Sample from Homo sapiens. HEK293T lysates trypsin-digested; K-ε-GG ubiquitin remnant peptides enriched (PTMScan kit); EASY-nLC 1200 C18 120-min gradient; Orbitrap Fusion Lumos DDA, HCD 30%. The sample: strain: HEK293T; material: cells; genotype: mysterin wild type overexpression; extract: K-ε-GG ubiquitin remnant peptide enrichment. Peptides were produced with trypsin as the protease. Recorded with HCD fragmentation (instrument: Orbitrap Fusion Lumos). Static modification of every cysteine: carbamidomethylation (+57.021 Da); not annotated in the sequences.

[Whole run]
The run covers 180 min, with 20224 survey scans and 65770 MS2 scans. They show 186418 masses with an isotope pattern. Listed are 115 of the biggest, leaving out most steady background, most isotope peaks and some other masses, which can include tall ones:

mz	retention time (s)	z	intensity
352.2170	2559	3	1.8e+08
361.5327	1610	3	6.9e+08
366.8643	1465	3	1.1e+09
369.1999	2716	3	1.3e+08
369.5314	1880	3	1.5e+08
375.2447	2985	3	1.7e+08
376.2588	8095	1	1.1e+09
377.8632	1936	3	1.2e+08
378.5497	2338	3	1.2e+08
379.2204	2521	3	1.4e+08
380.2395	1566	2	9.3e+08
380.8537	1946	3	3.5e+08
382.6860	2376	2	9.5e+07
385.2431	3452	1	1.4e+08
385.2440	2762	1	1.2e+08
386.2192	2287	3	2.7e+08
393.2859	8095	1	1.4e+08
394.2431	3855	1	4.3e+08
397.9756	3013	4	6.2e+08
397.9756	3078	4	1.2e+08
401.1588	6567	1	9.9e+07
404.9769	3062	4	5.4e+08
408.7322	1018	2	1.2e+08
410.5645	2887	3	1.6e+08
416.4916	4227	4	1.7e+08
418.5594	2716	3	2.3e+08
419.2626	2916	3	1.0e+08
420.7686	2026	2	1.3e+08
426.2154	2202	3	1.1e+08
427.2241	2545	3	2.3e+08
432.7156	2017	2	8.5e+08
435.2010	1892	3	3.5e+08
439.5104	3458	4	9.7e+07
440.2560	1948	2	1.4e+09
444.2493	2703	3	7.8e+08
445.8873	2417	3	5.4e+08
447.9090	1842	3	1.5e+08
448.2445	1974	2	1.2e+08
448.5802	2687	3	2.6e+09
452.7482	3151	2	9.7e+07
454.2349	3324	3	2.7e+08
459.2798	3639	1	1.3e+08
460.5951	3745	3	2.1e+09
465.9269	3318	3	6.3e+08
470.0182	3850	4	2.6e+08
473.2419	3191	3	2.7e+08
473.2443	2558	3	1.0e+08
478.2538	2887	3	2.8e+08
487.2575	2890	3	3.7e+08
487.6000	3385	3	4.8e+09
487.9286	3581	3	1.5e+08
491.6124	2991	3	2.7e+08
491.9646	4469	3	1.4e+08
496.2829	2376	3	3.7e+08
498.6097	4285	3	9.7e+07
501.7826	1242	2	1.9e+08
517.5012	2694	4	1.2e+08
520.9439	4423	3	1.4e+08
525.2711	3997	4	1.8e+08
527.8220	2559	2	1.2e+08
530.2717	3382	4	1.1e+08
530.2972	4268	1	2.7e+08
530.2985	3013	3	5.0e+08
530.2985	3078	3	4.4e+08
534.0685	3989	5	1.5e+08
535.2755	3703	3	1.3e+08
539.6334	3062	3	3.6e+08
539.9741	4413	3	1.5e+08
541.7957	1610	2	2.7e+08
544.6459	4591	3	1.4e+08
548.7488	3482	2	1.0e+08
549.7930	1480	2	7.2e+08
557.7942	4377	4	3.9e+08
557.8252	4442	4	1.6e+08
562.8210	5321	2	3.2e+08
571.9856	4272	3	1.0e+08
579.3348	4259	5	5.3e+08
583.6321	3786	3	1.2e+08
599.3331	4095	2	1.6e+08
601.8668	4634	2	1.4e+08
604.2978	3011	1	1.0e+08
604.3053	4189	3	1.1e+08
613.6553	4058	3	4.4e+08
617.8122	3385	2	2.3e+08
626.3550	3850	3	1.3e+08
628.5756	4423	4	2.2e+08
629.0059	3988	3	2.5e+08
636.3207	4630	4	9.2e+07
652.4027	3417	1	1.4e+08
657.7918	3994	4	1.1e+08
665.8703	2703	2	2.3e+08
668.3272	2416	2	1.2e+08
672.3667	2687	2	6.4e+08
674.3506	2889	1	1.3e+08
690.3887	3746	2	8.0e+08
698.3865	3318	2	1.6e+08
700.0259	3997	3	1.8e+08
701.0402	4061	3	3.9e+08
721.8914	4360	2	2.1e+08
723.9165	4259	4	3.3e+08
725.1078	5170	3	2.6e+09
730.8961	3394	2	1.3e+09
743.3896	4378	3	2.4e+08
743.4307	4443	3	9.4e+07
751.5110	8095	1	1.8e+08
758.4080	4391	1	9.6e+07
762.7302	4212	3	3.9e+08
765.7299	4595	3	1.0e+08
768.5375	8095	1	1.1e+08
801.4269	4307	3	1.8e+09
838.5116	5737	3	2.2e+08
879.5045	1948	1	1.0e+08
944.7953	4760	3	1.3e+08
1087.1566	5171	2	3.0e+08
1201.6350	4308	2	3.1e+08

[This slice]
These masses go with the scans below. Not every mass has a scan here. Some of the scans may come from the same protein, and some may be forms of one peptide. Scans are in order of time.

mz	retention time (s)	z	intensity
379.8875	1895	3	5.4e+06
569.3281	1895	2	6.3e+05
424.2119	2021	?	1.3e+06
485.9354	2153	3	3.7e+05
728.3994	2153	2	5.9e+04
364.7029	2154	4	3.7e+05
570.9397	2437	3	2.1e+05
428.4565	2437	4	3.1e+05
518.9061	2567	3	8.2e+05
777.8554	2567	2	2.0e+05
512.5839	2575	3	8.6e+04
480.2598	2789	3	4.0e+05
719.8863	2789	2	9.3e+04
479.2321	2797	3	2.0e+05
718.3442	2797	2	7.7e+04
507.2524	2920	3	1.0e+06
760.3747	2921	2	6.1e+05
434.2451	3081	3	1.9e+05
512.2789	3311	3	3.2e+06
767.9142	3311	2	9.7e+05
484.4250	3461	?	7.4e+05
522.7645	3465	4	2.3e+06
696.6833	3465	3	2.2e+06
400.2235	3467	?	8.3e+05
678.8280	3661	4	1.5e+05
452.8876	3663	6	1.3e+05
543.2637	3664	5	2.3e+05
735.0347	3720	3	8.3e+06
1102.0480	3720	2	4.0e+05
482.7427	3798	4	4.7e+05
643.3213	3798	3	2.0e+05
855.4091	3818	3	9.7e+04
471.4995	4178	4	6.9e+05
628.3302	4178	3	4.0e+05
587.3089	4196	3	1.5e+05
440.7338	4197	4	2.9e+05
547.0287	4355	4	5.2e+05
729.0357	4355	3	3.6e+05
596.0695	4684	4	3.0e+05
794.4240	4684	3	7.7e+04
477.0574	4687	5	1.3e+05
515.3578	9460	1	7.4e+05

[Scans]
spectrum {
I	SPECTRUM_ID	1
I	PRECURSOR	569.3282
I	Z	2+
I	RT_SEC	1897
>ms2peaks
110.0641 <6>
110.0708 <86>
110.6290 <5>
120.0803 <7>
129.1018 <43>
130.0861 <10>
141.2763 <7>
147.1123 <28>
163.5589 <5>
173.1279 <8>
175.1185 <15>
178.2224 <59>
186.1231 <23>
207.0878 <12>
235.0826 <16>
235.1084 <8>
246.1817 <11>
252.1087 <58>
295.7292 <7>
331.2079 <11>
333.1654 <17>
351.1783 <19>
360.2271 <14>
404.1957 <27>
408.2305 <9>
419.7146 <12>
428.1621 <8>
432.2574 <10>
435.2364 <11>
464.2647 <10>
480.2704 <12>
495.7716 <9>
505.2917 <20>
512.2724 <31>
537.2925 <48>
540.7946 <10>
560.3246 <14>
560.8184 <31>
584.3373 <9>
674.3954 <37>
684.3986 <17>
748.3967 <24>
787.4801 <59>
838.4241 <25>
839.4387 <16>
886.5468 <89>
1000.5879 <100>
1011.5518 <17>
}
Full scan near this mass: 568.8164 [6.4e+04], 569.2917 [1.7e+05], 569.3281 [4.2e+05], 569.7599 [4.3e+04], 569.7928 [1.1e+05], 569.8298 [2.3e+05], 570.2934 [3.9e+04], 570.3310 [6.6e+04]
Best candidate: HNVIK(+114.04)TGVR, probability 0.99
From: 26S proteasome non-ATPase regulatory subunit 3 (PSMD3, O43242)
Peaks accounted for: 175.1185: y1; 331.2079: y3; 432.2574: y4; 674.3954: y5; 787.4801: y6; 886.5468: y7; 1000.5879: y8; 252.1087: b2; 351.1783: b3; 464.2647: b4; 235.0826: b2-NH3; 333.1654: b3-H2O; 560.3246: precursor-H2O++; 560.8184: precursor-NH3++; 110.0708: immonium H

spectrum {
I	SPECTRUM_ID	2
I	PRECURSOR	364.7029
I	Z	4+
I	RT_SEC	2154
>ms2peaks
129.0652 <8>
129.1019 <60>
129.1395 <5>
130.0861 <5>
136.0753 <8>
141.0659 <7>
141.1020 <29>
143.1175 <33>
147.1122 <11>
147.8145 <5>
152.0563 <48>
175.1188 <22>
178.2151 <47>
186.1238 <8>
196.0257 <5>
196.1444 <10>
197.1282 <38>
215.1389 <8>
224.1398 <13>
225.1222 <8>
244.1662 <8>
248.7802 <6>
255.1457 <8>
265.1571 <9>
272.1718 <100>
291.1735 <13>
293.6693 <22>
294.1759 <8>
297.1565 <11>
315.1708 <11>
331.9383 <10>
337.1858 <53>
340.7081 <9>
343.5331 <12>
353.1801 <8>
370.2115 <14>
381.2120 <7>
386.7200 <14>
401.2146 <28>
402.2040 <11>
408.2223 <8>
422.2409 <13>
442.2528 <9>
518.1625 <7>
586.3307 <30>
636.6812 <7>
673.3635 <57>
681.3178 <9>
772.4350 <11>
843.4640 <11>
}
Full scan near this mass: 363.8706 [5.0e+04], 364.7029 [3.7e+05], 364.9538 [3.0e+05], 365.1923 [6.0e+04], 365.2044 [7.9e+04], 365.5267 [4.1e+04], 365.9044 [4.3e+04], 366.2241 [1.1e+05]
Best candidate: QLEK(+114.04)AVSGKEPR, probability 0.99
From: 26S proteasome non-ATPase regulatory subunit 3 (PSMD3, O43242)
Peaks accounted for: 175.1188: y1; 272.1718: y2; 401.2146: y3; 265.1571: y4++; 586.3307: y5; 293.6693: y5++; 673.3635: y6; 337.1858: y6++; 225.1222: y6+++; 772.4350: y7; 386.7200: y7++; 843.4640: y8; 422.2409: y8++; 255.1457: y2-NH3; 224.1398: b2-H2O; 353.1801: b3-H2O; 186.1238: int(GK)

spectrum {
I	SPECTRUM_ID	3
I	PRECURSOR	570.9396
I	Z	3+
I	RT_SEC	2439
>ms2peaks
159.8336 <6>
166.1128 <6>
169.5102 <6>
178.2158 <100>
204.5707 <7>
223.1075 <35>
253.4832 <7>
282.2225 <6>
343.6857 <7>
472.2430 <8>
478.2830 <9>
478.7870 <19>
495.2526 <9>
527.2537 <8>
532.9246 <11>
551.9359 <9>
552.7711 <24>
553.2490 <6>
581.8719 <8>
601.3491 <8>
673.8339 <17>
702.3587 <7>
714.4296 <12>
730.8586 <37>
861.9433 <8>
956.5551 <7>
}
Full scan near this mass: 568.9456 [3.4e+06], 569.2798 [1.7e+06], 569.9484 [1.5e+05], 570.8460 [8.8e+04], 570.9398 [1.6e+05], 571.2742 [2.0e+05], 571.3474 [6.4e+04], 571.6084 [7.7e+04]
Best candidate: SYNK(+114.04)DLESAEERR, probability 0.90
From: 26S proteasome non-ATPase regulatory subunit 3 (PSMD3, O43242)
Peaks accounted for: 166.1128: y2++; 495.2526: y8++; 552.7711: y9++; 673.8339: y10++; 730.8586: y11++; 553.2490: b9-NH3++; 223.1075: a2

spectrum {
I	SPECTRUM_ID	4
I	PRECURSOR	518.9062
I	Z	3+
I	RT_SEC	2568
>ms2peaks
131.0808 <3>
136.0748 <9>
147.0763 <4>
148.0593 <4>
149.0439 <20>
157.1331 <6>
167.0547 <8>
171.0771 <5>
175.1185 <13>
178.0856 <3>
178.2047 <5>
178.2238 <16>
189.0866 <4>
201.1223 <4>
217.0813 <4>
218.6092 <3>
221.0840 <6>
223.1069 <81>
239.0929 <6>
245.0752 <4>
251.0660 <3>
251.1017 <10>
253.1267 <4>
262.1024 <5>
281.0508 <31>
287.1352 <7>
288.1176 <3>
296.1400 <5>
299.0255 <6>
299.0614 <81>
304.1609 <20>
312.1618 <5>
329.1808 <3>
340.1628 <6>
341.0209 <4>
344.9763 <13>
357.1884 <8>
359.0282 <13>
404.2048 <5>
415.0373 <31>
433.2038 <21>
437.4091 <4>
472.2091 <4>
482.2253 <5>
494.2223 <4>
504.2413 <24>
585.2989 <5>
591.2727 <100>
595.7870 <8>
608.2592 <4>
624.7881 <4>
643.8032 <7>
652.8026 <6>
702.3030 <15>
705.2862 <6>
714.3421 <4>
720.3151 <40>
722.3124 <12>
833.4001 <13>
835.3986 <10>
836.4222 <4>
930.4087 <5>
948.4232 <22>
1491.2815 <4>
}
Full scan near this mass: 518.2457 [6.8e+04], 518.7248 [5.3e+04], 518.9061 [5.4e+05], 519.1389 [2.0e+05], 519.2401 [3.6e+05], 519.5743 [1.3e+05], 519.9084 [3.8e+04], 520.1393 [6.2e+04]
Best candidate: SYNK(+114.04)DLESAEER, probability 0.99
From: 26S proteasome non-ATPase regulatory subunit 3 (PSMD3, O43242)
Peaks accounted for: 175.1185: y1; 304.1609: y2; 433.2038: y3; 504.2413: y4; 591.2727: y5; 296.1400: y5++; 720.3151: y6; 833.4001: y7; 948.4232: y8; 595.7870: y9++; 652.8026: y10++; 251.1017: b2; 722.3124: b5; 835.3986: b6; 287.1352: y2-NH3; 702.3030: y6-H2O; 930.4087: y8-H2O; 643.8032: y10-H2O++; 705.2862: b5-NH3; 223.1069: a2; 189.0866: int(ES-CO); 217.0813: int(ES); 288.1176: int(ESA); 357.1884: int(NK(+114.04)); 585.2989: int(NK(+114.04)DL); 136.0748: immonium Y

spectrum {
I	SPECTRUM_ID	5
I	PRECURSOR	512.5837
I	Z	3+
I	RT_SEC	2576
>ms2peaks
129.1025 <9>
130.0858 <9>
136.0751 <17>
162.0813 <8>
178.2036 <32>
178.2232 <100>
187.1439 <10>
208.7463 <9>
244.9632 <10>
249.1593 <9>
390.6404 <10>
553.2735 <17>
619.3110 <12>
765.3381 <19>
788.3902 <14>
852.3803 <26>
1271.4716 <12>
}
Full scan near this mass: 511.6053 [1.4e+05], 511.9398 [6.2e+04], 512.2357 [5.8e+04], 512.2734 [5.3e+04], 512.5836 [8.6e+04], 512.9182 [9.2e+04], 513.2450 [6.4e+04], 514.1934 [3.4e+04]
Best candidate: EAQK(+114.04)ISDDLM(+15.99)QK, probability 0.60
From: 26S proteasome non-ATPase regulatory subunit 3 (PSMD3, O43242), if the peptide is right
Peaks accounted for: 765.3381: y6; 852.3803: y7; 129.1025: y1-H2O; 130.0858: y1-NH3; 553.2735: b4-H2O

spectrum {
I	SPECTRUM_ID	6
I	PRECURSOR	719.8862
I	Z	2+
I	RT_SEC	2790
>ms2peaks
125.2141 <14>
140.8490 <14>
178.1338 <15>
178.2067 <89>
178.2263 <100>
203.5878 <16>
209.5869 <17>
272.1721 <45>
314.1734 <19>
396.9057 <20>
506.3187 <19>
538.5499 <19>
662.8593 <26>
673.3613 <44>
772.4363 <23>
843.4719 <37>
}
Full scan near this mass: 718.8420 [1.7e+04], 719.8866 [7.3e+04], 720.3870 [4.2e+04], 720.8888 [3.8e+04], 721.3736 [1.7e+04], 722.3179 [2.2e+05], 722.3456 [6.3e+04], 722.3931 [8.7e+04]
Against scan 2, the neutral mass is about 17.02 Da lighter. The peaks in common include that scan's y2, y6, y7 and y8.
Best candidate: (-17.03)-QLEK(+114.04)AVSGKEPR, probability 0.90
From: 26S proteasome non-ATPase regulatory subunit 3 (PSMD3, O43242)
Peaks accounted for: 272.1721: y2; 673.3613: y6; 772.4363: y7; 843.4719: y8

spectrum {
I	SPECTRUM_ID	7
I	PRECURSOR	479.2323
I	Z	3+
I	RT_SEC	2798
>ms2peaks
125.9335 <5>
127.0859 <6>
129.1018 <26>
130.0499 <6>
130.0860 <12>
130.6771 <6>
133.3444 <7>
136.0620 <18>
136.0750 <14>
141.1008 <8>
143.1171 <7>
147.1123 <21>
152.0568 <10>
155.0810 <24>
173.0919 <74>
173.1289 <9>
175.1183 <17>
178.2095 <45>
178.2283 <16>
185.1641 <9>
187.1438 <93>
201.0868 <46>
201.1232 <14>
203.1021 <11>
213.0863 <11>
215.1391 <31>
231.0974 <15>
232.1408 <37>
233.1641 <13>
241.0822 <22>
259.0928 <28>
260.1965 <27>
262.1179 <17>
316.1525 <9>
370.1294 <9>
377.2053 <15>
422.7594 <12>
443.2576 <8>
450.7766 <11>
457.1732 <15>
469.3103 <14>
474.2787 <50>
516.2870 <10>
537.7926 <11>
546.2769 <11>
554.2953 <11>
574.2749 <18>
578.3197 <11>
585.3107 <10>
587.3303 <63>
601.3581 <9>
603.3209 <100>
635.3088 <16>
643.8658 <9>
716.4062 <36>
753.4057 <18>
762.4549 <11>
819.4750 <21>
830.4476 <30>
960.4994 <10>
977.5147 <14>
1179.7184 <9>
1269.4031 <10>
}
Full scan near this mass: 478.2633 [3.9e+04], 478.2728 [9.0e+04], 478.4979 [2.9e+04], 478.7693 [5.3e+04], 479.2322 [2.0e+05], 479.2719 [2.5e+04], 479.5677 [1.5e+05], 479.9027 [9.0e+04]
Best candidate: AEEEFNIEK(+114.04)GR, probability 0.99
From: V-type proton ATPase subunit E 1 (ATP6V1E1, P36543) (or a close relative)
Peaks accounted for: 175.1183: y1; 232.1408: y2; 474.2787: y3; 603.3209: y4; 716.4062: y5; 830.4476: y6; 977.5147: y7; 201.0868: b2; 585.3107: y4-H2O; 173.0919: a2

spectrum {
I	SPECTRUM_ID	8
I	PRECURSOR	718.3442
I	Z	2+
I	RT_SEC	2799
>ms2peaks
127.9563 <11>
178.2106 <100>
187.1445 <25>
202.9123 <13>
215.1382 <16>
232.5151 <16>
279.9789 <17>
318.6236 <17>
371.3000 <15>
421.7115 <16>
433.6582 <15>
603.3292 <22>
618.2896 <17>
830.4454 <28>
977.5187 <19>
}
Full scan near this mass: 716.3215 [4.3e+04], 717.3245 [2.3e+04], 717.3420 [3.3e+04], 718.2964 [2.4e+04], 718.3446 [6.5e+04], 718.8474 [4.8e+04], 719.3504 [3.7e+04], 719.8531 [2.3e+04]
Same neutral mass as scan 7, in a different charge state and at about the same time. Recurring here: that scan's y4, y6 and y7.
Best candidate: AEEEFNIEK(+114.04)GR, probability 0.90
From: V-type proton ATPase subunit E 1 (ATP6V1E1, P36543) (or a close relative)
Peaks accounted for: 603.3292: y4; 830.4454: y6; 977.5187: y7

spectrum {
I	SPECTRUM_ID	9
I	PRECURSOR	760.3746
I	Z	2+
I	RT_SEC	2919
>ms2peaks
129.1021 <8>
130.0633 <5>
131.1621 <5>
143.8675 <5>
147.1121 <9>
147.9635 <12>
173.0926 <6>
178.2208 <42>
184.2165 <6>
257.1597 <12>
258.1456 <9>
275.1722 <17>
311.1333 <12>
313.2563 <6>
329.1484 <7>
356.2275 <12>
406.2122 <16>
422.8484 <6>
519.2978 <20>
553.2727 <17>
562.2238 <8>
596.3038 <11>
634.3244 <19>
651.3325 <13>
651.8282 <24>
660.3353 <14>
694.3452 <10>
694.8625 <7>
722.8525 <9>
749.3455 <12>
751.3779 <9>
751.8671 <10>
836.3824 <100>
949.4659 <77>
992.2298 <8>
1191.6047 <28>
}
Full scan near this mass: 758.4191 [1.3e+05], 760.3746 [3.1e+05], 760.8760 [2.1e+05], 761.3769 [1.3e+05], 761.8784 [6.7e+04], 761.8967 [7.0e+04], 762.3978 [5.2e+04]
Best candidate: EAQK(+114.04)ISDDLMQK, probability 0.99
From: 26S proteasome non-ATPase regulatory subunit 3 (PSMD3, O43242)
Peaks accounted for: 147.1121: y1; 275.1722: y2; 406.2122: y3; 519.2978: y4; 634.3244: y5; 749.3455: y6; 836.3824: y7; 949.4659: y8; 1191.6047: y9; 596.3038: y9++; 660.3353: y10++; 329.1484: b3; 129.1021: y1-H2O; 257.1597: y2-H2O; 258.1456: y2-NH3; 651.3325: y10-H2O++; 651.8282: y10-NH3++; 311.1333: b3-H2O; 553.2727: b4-H2O; 173.0926: a2; 751.3779: precursor-H2O++; 751.8671: precursor-NH3++; 356.2275: int(K(+114.04)I)

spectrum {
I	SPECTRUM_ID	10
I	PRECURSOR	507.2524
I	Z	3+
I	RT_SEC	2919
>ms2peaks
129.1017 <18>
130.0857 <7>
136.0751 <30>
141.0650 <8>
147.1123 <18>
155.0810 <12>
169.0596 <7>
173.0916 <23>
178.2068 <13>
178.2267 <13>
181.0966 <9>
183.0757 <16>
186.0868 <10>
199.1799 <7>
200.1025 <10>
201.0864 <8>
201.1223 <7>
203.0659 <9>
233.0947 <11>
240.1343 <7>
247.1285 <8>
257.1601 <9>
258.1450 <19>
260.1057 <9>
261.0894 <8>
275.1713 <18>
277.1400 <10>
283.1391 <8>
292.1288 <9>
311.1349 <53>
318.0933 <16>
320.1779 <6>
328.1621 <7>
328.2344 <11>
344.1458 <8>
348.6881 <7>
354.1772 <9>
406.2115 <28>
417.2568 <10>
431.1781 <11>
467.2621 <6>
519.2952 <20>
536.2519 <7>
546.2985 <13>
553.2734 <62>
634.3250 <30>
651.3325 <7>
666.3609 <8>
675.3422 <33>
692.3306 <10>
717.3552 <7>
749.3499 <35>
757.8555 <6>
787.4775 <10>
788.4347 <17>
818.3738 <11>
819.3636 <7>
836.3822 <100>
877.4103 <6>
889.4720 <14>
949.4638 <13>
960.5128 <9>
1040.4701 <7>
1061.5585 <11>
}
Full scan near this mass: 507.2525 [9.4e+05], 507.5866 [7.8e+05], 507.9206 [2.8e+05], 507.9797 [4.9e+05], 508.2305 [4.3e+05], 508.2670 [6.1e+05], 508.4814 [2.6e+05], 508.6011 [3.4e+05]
Same neutral mass as scan 9, in a different charge state and at about the same time. The peaks in common include scan 9's y1, y2, y3, y4, y5, y6, y7 and y8.
Best candidate: EAQK(+114.04)ISDDLMQK, probability 0.99
From: 26S proteasome non-ATPase regulatory subunit 3 (PSMD3, O43242)
Peaks accounted for: 147.1123: y1; 275.1713: y2; 406.2115: y3; 519.2952: y4; 634.3250: y5; 749.3499: y6; 836.3822: y7; 949.4638: y8; 201.0864: b2; 129.1017: y1-H2O; 130.0857: y1-NH3; 257.1601: y2-H2O; 258.1450: y2-NH3; 818.3738: y7-H2O; 651.3325: y10-H2O++; 183.0757: b2-H2O; 311.1349: b3-H2O; 553.2734: b4-H2O; 277.1400: b4-H2O++; 666.3609: b5-H2O; 173.0916: a2; 200.1025: int(AQ); 201.1223: int(IS); 203.0659: int(SD); 260.1057: int(MQ); 318.0933: int(SDD); 344.1458: int(DDL); 431.1781: int(ISDD)

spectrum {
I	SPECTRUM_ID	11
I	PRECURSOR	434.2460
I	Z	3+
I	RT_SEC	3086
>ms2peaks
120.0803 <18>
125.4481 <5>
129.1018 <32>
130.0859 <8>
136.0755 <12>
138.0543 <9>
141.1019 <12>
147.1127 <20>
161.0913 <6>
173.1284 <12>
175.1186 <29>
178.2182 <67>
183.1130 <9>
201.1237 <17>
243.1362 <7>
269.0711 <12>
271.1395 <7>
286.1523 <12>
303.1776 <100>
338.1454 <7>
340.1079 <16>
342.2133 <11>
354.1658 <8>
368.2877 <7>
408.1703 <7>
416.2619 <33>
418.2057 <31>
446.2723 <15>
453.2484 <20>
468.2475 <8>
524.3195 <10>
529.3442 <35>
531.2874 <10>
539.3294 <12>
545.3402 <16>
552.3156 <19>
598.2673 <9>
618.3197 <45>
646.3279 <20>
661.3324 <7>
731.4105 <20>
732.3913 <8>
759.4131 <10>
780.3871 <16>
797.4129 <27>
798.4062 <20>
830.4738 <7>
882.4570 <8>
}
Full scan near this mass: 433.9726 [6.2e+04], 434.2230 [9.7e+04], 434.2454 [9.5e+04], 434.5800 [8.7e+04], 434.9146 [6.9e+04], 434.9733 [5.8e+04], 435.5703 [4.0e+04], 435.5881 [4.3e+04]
Best candidate: EVK(+114.04)VLSIDQR, probability 0.99
From: Protein archease (ZBTB8OS, Q8IWT0)
Peaks accounted for: 175.1186: y1; 303.1776: y2; 418.2057: y3; 531.2874: y4; 618.3197: y5; 731.4105: y6; 830.4738: y7; 342.2133: b5++; 286.1523: y2-NH3; 453.2484: b3-H2O; 552.3156: b4-H2O; 201.1237: a2

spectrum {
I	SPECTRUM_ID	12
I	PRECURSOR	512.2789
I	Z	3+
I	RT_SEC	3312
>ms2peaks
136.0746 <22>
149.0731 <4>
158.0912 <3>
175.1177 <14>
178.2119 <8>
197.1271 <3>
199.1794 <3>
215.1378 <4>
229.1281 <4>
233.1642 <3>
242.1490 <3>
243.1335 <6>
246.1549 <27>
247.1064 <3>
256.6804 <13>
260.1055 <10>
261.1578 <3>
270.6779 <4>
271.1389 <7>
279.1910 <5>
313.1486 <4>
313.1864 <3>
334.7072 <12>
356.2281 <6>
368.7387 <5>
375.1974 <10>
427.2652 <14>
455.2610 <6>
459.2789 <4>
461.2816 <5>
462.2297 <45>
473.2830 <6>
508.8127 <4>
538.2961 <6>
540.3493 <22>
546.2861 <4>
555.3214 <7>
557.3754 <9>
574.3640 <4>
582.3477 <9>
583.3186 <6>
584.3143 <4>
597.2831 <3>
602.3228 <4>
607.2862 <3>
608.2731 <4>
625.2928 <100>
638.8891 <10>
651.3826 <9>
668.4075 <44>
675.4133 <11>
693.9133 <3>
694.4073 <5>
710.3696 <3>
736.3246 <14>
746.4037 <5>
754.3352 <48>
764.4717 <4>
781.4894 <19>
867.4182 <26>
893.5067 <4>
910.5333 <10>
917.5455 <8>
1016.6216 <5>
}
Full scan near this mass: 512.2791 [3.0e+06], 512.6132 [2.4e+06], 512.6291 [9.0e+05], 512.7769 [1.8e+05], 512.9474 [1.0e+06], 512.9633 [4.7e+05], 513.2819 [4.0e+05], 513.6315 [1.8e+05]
Best candidate: IK(+114.04)AIQLEYSEAR, probability 0.99
From: 26S proteasome non-ATPase regulatory subunit 3 (PSMD3, O43242)
Peaks accounted for: 175.1177: y1; 246.1549: y2; 375.1974: y3; 462.2297: y4; 625.2928: y5; 313.1486: y5++; 754.3352: y6; 867.4182: y7; 356.2281: b2; 427.2652: b3; 540.3493: b4; 270.6779: b4++; 668.4075: b5; 334.7072: b5++; 781.4894: b6; 910.5333: b7; 158.0912: y1-NH3; 229.1281: y2-NH3; 607.2862: y5-H2O; 736.3246: y6-H2O; 651.3826: b5-NH3; 764.4717: b6-NH3; 893.5067: b7-NH3; 215.1378: int(LE-CO); 242.1490: int(IQ); 243.1335: int(LE); 313.1864: int(AIQ); 555.3214: int(K(+114.04)AIQ); 136.0746: immonium Y

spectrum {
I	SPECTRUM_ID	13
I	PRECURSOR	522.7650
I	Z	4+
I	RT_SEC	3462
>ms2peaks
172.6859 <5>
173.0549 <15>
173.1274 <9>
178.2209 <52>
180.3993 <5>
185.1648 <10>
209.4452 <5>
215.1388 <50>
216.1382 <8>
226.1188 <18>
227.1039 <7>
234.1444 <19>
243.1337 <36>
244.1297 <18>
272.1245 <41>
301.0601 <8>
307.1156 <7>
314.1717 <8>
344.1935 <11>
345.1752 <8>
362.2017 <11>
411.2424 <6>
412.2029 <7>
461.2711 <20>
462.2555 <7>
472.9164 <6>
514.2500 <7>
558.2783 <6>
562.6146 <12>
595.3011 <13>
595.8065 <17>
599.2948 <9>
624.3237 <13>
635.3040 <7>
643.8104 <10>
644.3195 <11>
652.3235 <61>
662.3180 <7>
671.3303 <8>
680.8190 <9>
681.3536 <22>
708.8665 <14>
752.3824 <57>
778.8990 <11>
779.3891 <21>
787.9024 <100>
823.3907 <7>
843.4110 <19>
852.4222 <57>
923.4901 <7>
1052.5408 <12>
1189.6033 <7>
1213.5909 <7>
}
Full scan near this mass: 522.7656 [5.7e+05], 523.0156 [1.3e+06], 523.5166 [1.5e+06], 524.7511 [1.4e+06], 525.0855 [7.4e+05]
Best candidate: DGVIEASINHEK(+114.04)GYVQSK, probability 0.99
From: 26S proteasome non-ATPase regulatory subunit 3 (PSMD3, O43242)
Peaks accounted for: 234.1444: y2; 362.2017: y3; 461.2711: y4; 681.3536: y6; 923.4901: y7; 462.2555: y7++; 1052.5408: y8; 1189.6033: y9; 595.3011: y9++; 652.3235: y10++; 708.8665: y11++; 472.9164: y11+++; 752.3824: y12++; 787.9024: y13++; 852.4222: y14++; 173.0549: b2; 272.1245: b3; 514.2500: b5; 216.1382: y2-H2O; 344.1935: y3-H2O; 345.1752: y3-NH3; 643.8104: y10-NH3++; 778.8990: y13-H2O++; 779.3891: y13-NH3++; 843.4110: y14-H2O++; 244.1297: a3; 215.1388: int(IE-CO); 243.1337: int(IE); 314.1717: int(IEA); 595.8065: y9++ isotope

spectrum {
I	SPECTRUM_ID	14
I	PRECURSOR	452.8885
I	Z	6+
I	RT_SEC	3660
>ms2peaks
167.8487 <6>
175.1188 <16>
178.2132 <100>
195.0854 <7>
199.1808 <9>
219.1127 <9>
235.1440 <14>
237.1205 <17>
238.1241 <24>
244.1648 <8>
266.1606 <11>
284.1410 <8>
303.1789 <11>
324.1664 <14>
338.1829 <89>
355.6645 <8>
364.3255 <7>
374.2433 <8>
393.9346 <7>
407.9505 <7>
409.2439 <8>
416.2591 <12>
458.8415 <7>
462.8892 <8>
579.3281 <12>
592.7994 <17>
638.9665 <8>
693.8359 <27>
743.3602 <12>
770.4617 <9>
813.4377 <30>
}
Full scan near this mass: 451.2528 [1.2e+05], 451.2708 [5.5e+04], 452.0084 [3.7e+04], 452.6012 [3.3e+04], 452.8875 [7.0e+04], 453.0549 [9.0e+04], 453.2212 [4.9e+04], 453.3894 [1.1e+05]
Best candidate: VYMGHGGK(+114.04)PWVSDFSHPHYLAGR, probability 0.90
From: Cytosolic non-specific dipeptidase (CNDP2, Q96KP4)
Peaks accounted for: 175.1188: y1; 303.1789: y3; 416.2591: y4; 579.3281: y5; 813.4377: y7; 592.7994: y10++; 693.8359: y12++; 462.8892: y12+++; 743.3602: y13++; 235.1440: a2

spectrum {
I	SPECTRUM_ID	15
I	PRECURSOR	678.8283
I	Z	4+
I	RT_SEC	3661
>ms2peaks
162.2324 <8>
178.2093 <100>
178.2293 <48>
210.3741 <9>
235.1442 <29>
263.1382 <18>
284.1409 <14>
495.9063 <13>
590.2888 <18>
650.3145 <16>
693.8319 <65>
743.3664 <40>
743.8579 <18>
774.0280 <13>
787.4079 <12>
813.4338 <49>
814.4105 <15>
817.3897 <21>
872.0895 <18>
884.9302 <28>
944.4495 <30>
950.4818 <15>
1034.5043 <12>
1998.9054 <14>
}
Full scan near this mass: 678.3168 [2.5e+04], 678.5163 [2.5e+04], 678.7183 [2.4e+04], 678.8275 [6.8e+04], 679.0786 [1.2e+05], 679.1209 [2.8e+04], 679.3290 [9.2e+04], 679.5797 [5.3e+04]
The same neutral mass as scan 14, at another charge and at about the same time. Recurring here: scan 14's y7, y12++ and y13++.
Best candidate: VYMGHGGK(+114.04)PWVSDFSHPHYLAGR, probability 0.90
From: Cytosolic non-specific dipeptidase (CNDP2, Q96KP4)
Peaks accounted for: 813.4338: y7; 950.4818: y8; 650.3145: y11++; 693.8319: y12++; 743.3664: y13++; 495.9063: y13+++; 884.9302: y15++; 590.2888: y15+++; 1034.5043: y17++; 817.3897: y21+++; 263.1382: b2; 944.4495: b8; 235.1442: a2; 284.1409: int(PW)

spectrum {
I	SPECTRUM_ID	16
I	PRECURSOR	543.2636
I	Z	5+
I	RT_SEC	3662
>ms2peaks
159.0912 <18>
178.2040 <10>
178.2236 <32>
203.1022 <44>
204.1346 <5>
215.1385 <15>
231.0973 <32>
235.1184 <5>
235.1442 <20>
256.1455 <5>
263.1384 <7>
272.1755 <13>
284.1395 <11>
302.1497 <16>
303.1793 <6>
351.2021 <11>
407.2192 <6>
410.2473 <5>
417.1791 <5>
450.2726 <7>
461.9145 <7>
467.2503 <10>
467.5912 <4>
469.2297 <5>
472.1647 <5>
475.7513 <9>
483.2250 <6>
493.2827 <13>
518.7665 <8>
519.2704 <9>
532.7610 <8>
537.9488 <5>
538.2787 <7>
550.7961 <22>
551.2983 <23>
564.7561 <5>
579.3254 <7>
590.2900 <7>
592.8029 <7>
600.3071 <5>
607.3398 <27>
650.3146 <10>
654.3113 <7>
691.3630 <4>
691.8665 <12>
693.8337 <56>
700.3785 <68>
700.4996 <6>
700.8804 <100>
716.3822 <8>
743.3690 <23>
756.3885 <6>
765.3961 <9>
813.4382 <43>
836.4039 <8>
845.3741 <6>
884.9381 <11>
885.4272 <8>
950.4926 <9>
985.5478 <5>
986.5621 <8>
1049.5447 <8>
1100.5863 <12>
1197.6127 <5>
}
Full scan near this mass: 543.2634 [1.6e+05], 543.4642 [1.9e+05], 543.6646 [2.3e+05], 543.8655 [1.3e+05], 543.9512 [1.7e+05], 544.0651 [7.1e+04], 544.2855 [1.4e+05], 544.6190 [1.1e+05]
The same neutral mass as scan 15, in a different charge state and at about the same time. The peaks in common include scan 15's b2, y7, y8, y11++, y12++, y13++, y15++ and y15+++.
Best candidate: VYMGHGGK(+114.04)PWVSDFSHPHYLAGR, probability 0.99
From: Cytosolic non-specific dipeptidase (CNDP2, Q96KP4)
Peaks accounted for: 303.1793: y3; 579.3254: y5; 716.3822: y6; 813.4382: y7; 407.2192: y7++; 950.4926: y8; 475.7513: y8++; 519.2704: y9++; 592.8029: y10++; 650.3146: y11++; 693.8337: y12++; 743.3690: y13++; 836.4039: y14++; 884.9381: y15++; 590.2900: y15+++; 263.1384: b2; 235.1442: a2; 159.0912: immonium W

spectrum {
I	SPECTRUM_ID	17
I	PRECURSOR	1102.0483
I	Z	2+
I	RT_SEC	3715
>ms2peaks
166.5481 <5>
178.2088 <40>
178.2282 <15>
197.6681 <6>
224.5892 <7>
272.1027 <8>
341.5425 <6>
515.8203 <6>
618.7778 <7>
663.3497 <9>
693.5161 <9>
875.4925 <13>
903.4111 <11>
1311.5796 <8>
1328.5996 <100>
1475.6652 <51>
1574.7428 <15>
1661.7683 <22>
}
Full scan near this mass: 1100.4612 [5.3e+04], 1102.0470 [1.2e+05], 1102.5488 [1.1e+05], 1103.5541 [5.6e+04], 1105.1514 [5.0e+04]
Best candidate: LVSK(+114.04)SVFPEQANNNEWAR, probability 0.90
From: 26S proteasome non-ATPase regulatory subunit 3 (PSMD3, O43242)
Peaks accounted for: 903.4111: y7; 1328.5996: y11; 1475.6652: y12; 1574.7428: y13; 1661.7683: y14; 875.4925: b7; 1311.5796: y11-NH3

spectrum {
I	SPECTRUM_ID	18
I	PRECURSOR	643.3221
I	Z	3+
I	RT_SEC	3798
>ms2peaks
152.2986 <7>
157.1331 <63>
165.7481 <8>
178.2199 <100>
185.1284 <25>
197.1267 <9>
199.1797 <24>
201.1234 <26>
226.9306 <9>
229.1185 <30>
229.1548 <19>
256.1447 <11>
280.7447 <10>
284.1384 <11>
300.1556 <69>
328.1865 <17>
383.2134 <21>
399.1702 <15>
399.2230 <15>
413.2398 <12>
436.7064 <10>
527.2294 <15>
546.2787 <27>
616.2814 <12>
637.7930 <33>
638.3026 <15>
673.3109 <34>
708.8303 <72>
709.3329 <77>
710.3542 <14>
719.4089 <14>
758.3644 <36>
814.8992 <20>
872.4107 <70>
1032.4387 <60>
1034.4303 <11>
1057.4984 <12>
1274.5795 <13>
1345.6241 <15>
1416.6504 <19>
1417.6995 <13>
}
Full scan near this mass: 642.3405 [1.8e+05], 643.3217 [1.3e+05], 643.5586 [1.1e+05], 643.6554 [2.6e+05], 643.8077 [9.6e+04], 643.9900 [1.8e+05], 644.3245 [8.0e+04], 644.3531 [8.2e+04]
Best candidate: ALDLVAAK(+114.04)CYYYHAR, probability 0.99
From: 26S proteasome non-ATPase regulatory subunit 3 (PSMD3, O43242)
Peaks accounted for: 383.2134: y3; 546.2787: y4; 709.3329: y5; 872.4107: y6; 436.7064: y6++; 1032.4387: y7; 1274.5795: y8; 637.7930: y8++; 1345.6241: y9; 673.3109: y9++; 1416.6504: y10; 708.8303: y10++; 758.3644: y11++; 814.8992: y12++; 185.1284: b2; 300.1556: b3; 413.2398: b4; 157.1331: a2; 201.1234: int(LD-CO); 229.1185: int(LD); 328.1865: int(DLV); 399.2230: int(DLVA)

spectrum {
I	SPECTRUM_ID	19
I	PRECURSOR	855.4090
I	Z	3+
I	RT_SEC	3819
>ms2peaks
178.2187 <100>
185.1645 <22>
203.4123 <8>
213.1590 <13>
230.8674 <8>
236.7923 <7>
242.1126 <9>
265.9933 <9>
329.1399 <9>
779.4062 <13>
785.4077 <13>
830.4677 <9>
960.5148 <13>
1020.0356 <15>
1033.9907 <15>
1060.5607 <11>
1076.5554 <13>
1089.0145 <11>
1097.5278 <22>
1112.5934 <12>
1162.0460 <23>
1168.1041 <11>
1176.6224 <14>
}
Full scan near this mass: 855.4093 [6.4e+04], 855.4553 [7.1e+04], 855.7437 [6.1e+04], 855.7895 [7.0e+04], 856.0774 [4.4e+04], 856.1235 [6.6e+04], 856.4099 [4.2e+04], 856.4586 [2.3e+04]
Best candidate: (+42.01)-AQEEEDVRDYNLTEEQK(+114.04)AIK, probability 0.55
From: Protein archease (ZBTB8OS, Q8IWT0), if the peptide is right
Peaks accounted for: 830.4677: y6; 1060.5607: y8; 1097.5278: y17++; 1162.0460: y18++; 242.1126: b2; 1089.0145: y17-NH3++

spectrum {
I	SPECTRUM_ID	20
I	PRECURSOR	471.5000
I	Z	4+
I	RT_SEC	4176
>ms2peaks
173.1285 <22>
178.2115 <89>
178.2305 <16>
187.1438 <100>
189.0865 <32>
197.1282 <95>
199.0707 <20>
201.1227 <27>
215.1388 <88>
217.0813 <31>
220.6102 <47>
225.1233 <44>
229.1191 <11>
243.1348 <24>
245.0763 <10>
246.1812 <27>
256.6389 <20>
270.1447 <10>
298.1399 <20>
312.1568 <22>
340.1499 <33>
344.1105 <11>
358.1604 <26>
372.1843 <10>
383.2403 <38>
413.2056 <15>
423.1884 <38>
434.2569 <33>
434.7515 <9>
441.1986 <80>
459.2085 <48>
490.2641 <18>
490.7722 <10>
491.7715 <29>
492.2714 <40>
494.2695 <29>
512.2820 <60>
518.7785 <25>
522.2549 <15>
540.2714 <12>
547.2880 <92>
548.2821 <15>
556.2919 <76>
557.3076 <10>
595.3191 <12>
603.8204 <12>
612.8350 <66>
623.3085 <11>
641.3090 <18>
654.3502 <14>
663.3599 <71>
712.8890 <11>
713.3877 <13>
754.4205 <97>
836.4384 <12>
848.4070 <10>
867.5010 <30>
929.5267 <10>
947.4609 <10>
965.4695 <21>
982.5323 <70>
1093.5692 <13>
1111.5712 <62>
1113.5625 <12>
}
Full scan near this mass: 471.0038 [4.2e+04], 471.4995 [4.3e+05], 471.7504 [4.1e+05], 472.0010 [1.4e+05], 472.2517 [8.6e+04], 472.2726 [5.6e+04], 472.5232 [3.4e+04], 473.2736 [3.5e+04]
Best candidate: ELDTVTLEDIK(+114.04)EHVK, probability 0.99
From: 26S proteasome non-ATPase regulatory subunit 3 (PSMD3, O43242)
Peaks accounted for: 246.1812: y2; 383.2403: y3; 512.2820: y4; 754.4205: y5; 867.5010: y6; 434.2569: y6++; 982.5323: y7; 491.7715: y7++; 1111.5712: y8; 556.2919: y8++; 612.8350: y9++; 663.3599: y10++; 712.8890: y11++; 243.1348: b2; 358.1604: b3; 459.2085: b4; 494.2695: y4-H2O; 1093.5692: y8-H2O; 547.2880: y8-H2O++; 603.8204: y9-H2O++; 654.3502: y10-H2O++; 225.1233: b2-H2O; 340.1499: b3-H2O; 441.1986: b4-H2O; 540.2714: b5-H2O; 641.3090: b6-H2O; 215.1388: a2; 173.1285: int(TV-CO); 189.0865: int(DT-CO); 199.0707: int(DT-H2O); 201.1227: int(TV); 217.0813: int(DT); 229.1191: int(LD); 245.0763: int(ED); 713.3877: y11++ isotope

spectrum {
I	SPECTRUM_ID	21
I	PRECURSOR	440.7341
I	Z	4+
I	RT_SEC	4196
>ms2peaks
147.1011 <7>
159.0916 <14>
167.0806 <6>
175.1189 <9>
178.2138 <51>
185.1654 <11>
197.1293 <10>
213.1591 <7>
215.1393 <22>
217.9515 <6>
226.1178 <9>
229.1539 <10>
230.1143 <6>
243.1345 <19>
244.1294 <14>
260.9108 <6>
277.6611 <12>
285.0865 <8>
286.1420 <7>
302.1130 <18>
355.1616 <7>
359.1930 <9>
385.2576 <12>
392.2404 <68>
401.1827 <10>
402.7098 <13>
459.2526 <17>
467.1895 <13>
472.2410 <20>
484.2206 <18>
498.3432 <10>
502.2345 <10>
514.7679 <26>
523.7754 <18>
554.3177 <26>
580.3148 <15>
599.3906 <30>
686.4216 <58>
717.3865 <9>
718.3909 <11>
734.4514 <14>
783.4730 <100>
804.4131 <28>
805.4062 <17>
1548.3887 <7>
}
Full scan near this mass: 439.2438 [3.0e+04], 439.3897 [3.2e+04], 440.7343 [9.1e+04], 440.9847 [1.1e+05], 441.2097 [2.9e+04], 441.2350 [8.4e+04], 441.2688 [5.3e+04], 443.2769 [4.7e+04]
Best candidate: WDVTVLELSYHK(+114.04)R, probability 0.99
From: Parafibromin (CDC73, Q6P1J9)
Peaks accounted for: 175.1189: y1; 554.3177: y3; 277.6611: y3++; 717.3865: y4; 359.1930: y4++; 804.4131: y5; 402.7098: y5++; 459.2526: y6++; 523.7754: y7++; 580.3148: y8++; 302.1130: b2; 401.1827: b3; 502.2345: b4; 514.7679: y7-H2O++; 484.2206: b4-H2O; 159.0916: immonium W

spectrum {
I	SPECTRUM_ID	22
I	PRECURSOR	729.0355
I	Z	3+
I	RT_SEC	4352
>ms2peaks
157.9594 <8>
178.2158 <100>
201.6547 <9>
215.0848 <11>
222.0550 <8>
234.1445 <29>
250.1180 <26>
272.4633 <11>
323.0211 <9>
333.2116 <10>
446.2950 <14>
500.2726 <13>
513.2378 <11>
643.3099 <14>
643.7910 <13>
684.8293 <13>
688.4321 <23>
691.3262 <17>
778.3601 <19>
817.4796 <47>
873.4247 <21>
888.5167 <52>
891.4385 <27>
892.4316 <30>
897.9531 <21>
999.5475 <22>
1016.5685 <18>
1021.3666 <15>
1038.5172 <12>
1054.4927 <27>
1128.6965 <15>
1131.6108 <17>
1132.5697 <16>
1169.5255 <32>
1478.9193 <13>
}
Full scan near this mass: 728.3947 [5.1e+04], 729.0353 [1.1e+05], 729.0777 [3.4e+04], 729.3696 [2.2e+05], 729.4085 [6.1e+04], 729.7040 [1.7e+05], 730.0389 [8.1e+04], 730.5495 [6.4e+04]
Best candidate: NYLHYSLYDQAEK(+114.04)LVSK, probability 0.99
From: 26S proteasome non-ATPase regulatory subunit 3 (PSMD3, O43242)
Peaks accounted for: 234.1445: y2; 333.2116: y3; 446.2950: y4; 688.4321: y5; 817.4796: y6; 888.5167: y7; 1016.5685: y8; 1131.6108: y9; 897.9531: y14++; 691.3262: b5; 778.3601: b6; 891.4385: b7; 1054.4927: b8; 1169.5255: b9; 999.5475: y8-NH3; 500.2726: y8-NH3++; 873.4247: b7-H2O; 250.1180: a2

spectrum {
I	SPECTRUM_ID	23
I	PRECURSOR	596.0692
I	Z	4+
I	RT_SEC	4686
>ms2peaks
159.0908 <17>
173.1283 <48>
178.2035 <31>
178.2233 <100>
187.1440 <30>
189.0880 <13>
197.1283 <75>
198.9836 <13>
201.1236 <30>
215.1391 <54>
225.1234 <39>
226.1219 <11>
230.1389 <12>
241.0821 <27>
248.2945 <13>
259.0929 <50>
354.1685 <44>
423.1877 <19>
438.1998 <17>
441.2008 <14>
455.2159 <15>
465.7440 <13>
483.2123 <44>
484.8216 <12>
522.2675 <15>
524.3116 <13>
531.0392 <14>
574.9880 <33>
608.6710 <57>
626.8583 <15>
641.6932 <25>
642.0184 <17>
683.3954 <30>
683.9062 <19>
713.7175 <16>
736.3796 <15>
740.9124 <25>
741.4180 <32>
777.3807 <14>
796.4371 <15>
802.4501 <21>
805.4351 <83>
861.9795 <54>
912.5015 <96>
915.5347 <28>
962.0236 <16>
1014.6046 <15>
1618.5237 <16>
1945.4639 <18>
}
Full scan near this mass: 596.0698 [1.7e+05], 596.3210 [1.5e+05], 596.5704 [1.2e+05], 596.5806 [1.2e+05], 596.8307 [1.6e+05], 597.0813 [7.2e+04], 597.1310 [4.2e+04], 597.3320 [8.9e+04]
Against scan 20, this peptide measures about 498.28 Da heavier. Moved by the same mass, divided by the ion's charge: that scan's y6++ to 683.3954 (y10++ here), y7++ to 740.9124 (y11++ here), y8++ to 805.4351 (y12++ here), y9++ to 861.9795 (y13++ here), y10++ to 912.5015 (y14++ here).
Best candidate: ELDTVTLEDIKEHVKQLEK(+114.04), probability 0.85
From: 26S proteasome non-ATPase regulatory subunit 3 (PSMD3, O43242)
Peaks accounted for: 626.8583: y9++; 683.3954: y10++; 740.9124: y11++; 805.4351: y12++; 861.9795: y13++; 574.9880: y13+++; 912.5015: y14++; 608.6710: y14+++; 641.6932: y15+++; 713.7175: y17+++; 796.4371: y12-H2O++; 225.1234: b2-H2O; 441.2008: b4-H2O; 215.1391: a2; 173.1283: int(TV-CO); 201.1236: int(TV); 741.4180: y11++ isotope

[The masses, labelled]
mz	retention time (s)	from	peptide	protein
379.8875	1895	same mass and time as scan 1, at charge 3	HNVIK(+114.04)TGVR	PSMD3
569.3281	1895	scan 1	HNVIK(+114.04)TGVR	PSMD3
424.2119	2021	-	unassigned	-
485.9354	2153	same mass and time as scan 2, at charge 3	QLEK(+114.04)AVSGKEPR	PSMD3
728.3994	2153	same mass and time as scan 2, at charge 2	QLEK(+114.04)AVSGKEPR	PSMD3
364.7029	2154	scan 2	QLEK(+114.04)AVSGKEPR	PSMD3
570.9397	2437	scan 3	SYNK(+114.04)DLESAEERR	PSMD3
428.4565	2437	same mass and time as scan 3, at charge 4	SYNK(+114.04)DLESAEERR	PSMD3
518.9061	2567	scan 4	SYNK(+114.04)DLESAEER	PSMD3
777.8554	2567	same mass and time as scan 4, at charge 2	SYNK(+114.04)DLESAEER	PSMD3
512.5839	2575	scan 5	EAQK(+114.04)ISDDLM(+15.99)QK (uncertain)	PSMD3, if the peptide is right
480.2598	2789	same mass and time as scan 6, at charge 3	(-17.03)-QLEK(+114.04)AVSGKEPR	PSMD3
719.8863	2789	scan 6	(-17.03)-QLEK(+114.04)AVSGKEPR	PSMD3
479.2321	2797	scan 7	AEEEFNIEK(+114.04)GR	ATP6V1E1 (or a close relative)
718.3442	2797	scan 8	AEEEFNIEK(+114.04)GR	ATP6V1E1 (or a close relative)
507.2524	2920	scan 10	EAQK(+114.04)ISDDLMQK	PSMD3
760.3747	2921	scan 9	EAQK(+114.04)ISDDLMQK	PSMD3
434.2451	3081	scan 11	EVK(+114.04)VLSIDQR	ZBTB8OS
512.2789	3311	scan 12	IK(+114.04)AIQLEYSEAR	PSMD3
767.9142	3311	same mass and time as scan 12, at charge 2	IK(+114.04)AIQLEYSEAR	PSMD3
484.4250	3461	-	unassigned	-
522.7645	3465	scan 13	DGVIEASINHEK(+114.04)GYVQSK	PSMD3
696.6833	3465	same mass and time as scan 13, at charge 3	DGVIEASINHEK(+114.04)GYVQSK	PSMD3
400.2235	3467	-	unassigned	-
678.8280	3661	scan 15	VYMGHGGK(+114.04)PWVSDFSHPHYLAGR	CNDP2
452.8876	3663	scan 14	VYMGHGGK(+114.04)PWVSDFSHPHYLAGR	CNDP2
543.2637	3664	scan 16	VYMGHGGK(+114.04)PWVSDFSHPHYLAGR	CNDP2
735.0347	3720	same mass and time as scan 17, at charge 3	LVSK(+114.04)SVFPEQANNNEWAR	PSMD3
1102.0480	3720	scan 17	LVSK(+114.04)SVFPEQANNNEWAR	PSMD3
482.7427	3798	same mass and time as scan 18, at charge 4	ALDLVAAK(+114.04)CYYYHAR	PSMD3
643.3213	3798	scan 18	ALDLVAAK(+114.04)CYYYHAR	PSMD3
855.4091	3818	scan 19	(+42.01)-AQEEEDVRDYNLTEEQK(+114.04)AIK (uncertain)	ZBTB8OS, if the peptide is right
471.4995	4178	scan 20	ELDTVTLEDIK(+114.04)EHVK	PSMD3
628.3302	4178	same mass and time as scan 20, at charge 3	ELDTVTLEDIK(+114.04)EHVK	PSMD3
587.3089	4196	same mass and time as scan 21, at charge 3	WDVTVLELSYHK(+114.04)R	CDC73
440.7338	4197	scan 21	WDVTVLELSYHK(+114.04)R	CDC73
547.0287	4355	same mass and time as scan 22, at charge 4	NYLHYSLYDQAEK(+114.04)LVSK	PSMD3
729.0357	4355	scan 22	NYLHYSLYDQAEK(+114.04)LVSK	PSMD3
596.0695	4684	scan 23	ELDTVTLEDIKEHVKQLEK(+114.04)	PSMD3
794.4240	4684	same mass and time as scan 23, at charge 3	ELDTVTLEDIKEHVKQLEK(+114.04)	PSMD3
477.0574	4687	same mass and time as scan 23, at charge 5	ELDTVTLEDIKEHVKQLEK(+114.04)	PSMD3
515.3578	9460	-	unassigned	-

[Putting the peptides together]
- Scans 1, 2, 3, 4, 6, 9, 10, 12, 13, 17, 18, 20, 22 and 23: 12 peptides of 26S proteasome non-ATPase regulatory subunit 3 (PSMD3, O43242). These scans cover residues 66-92, 183-194, 202-216, 257-287, 295-306, 400-408, 444-461 and 500-512 of its 534 residues. Scan 5 may belong here too.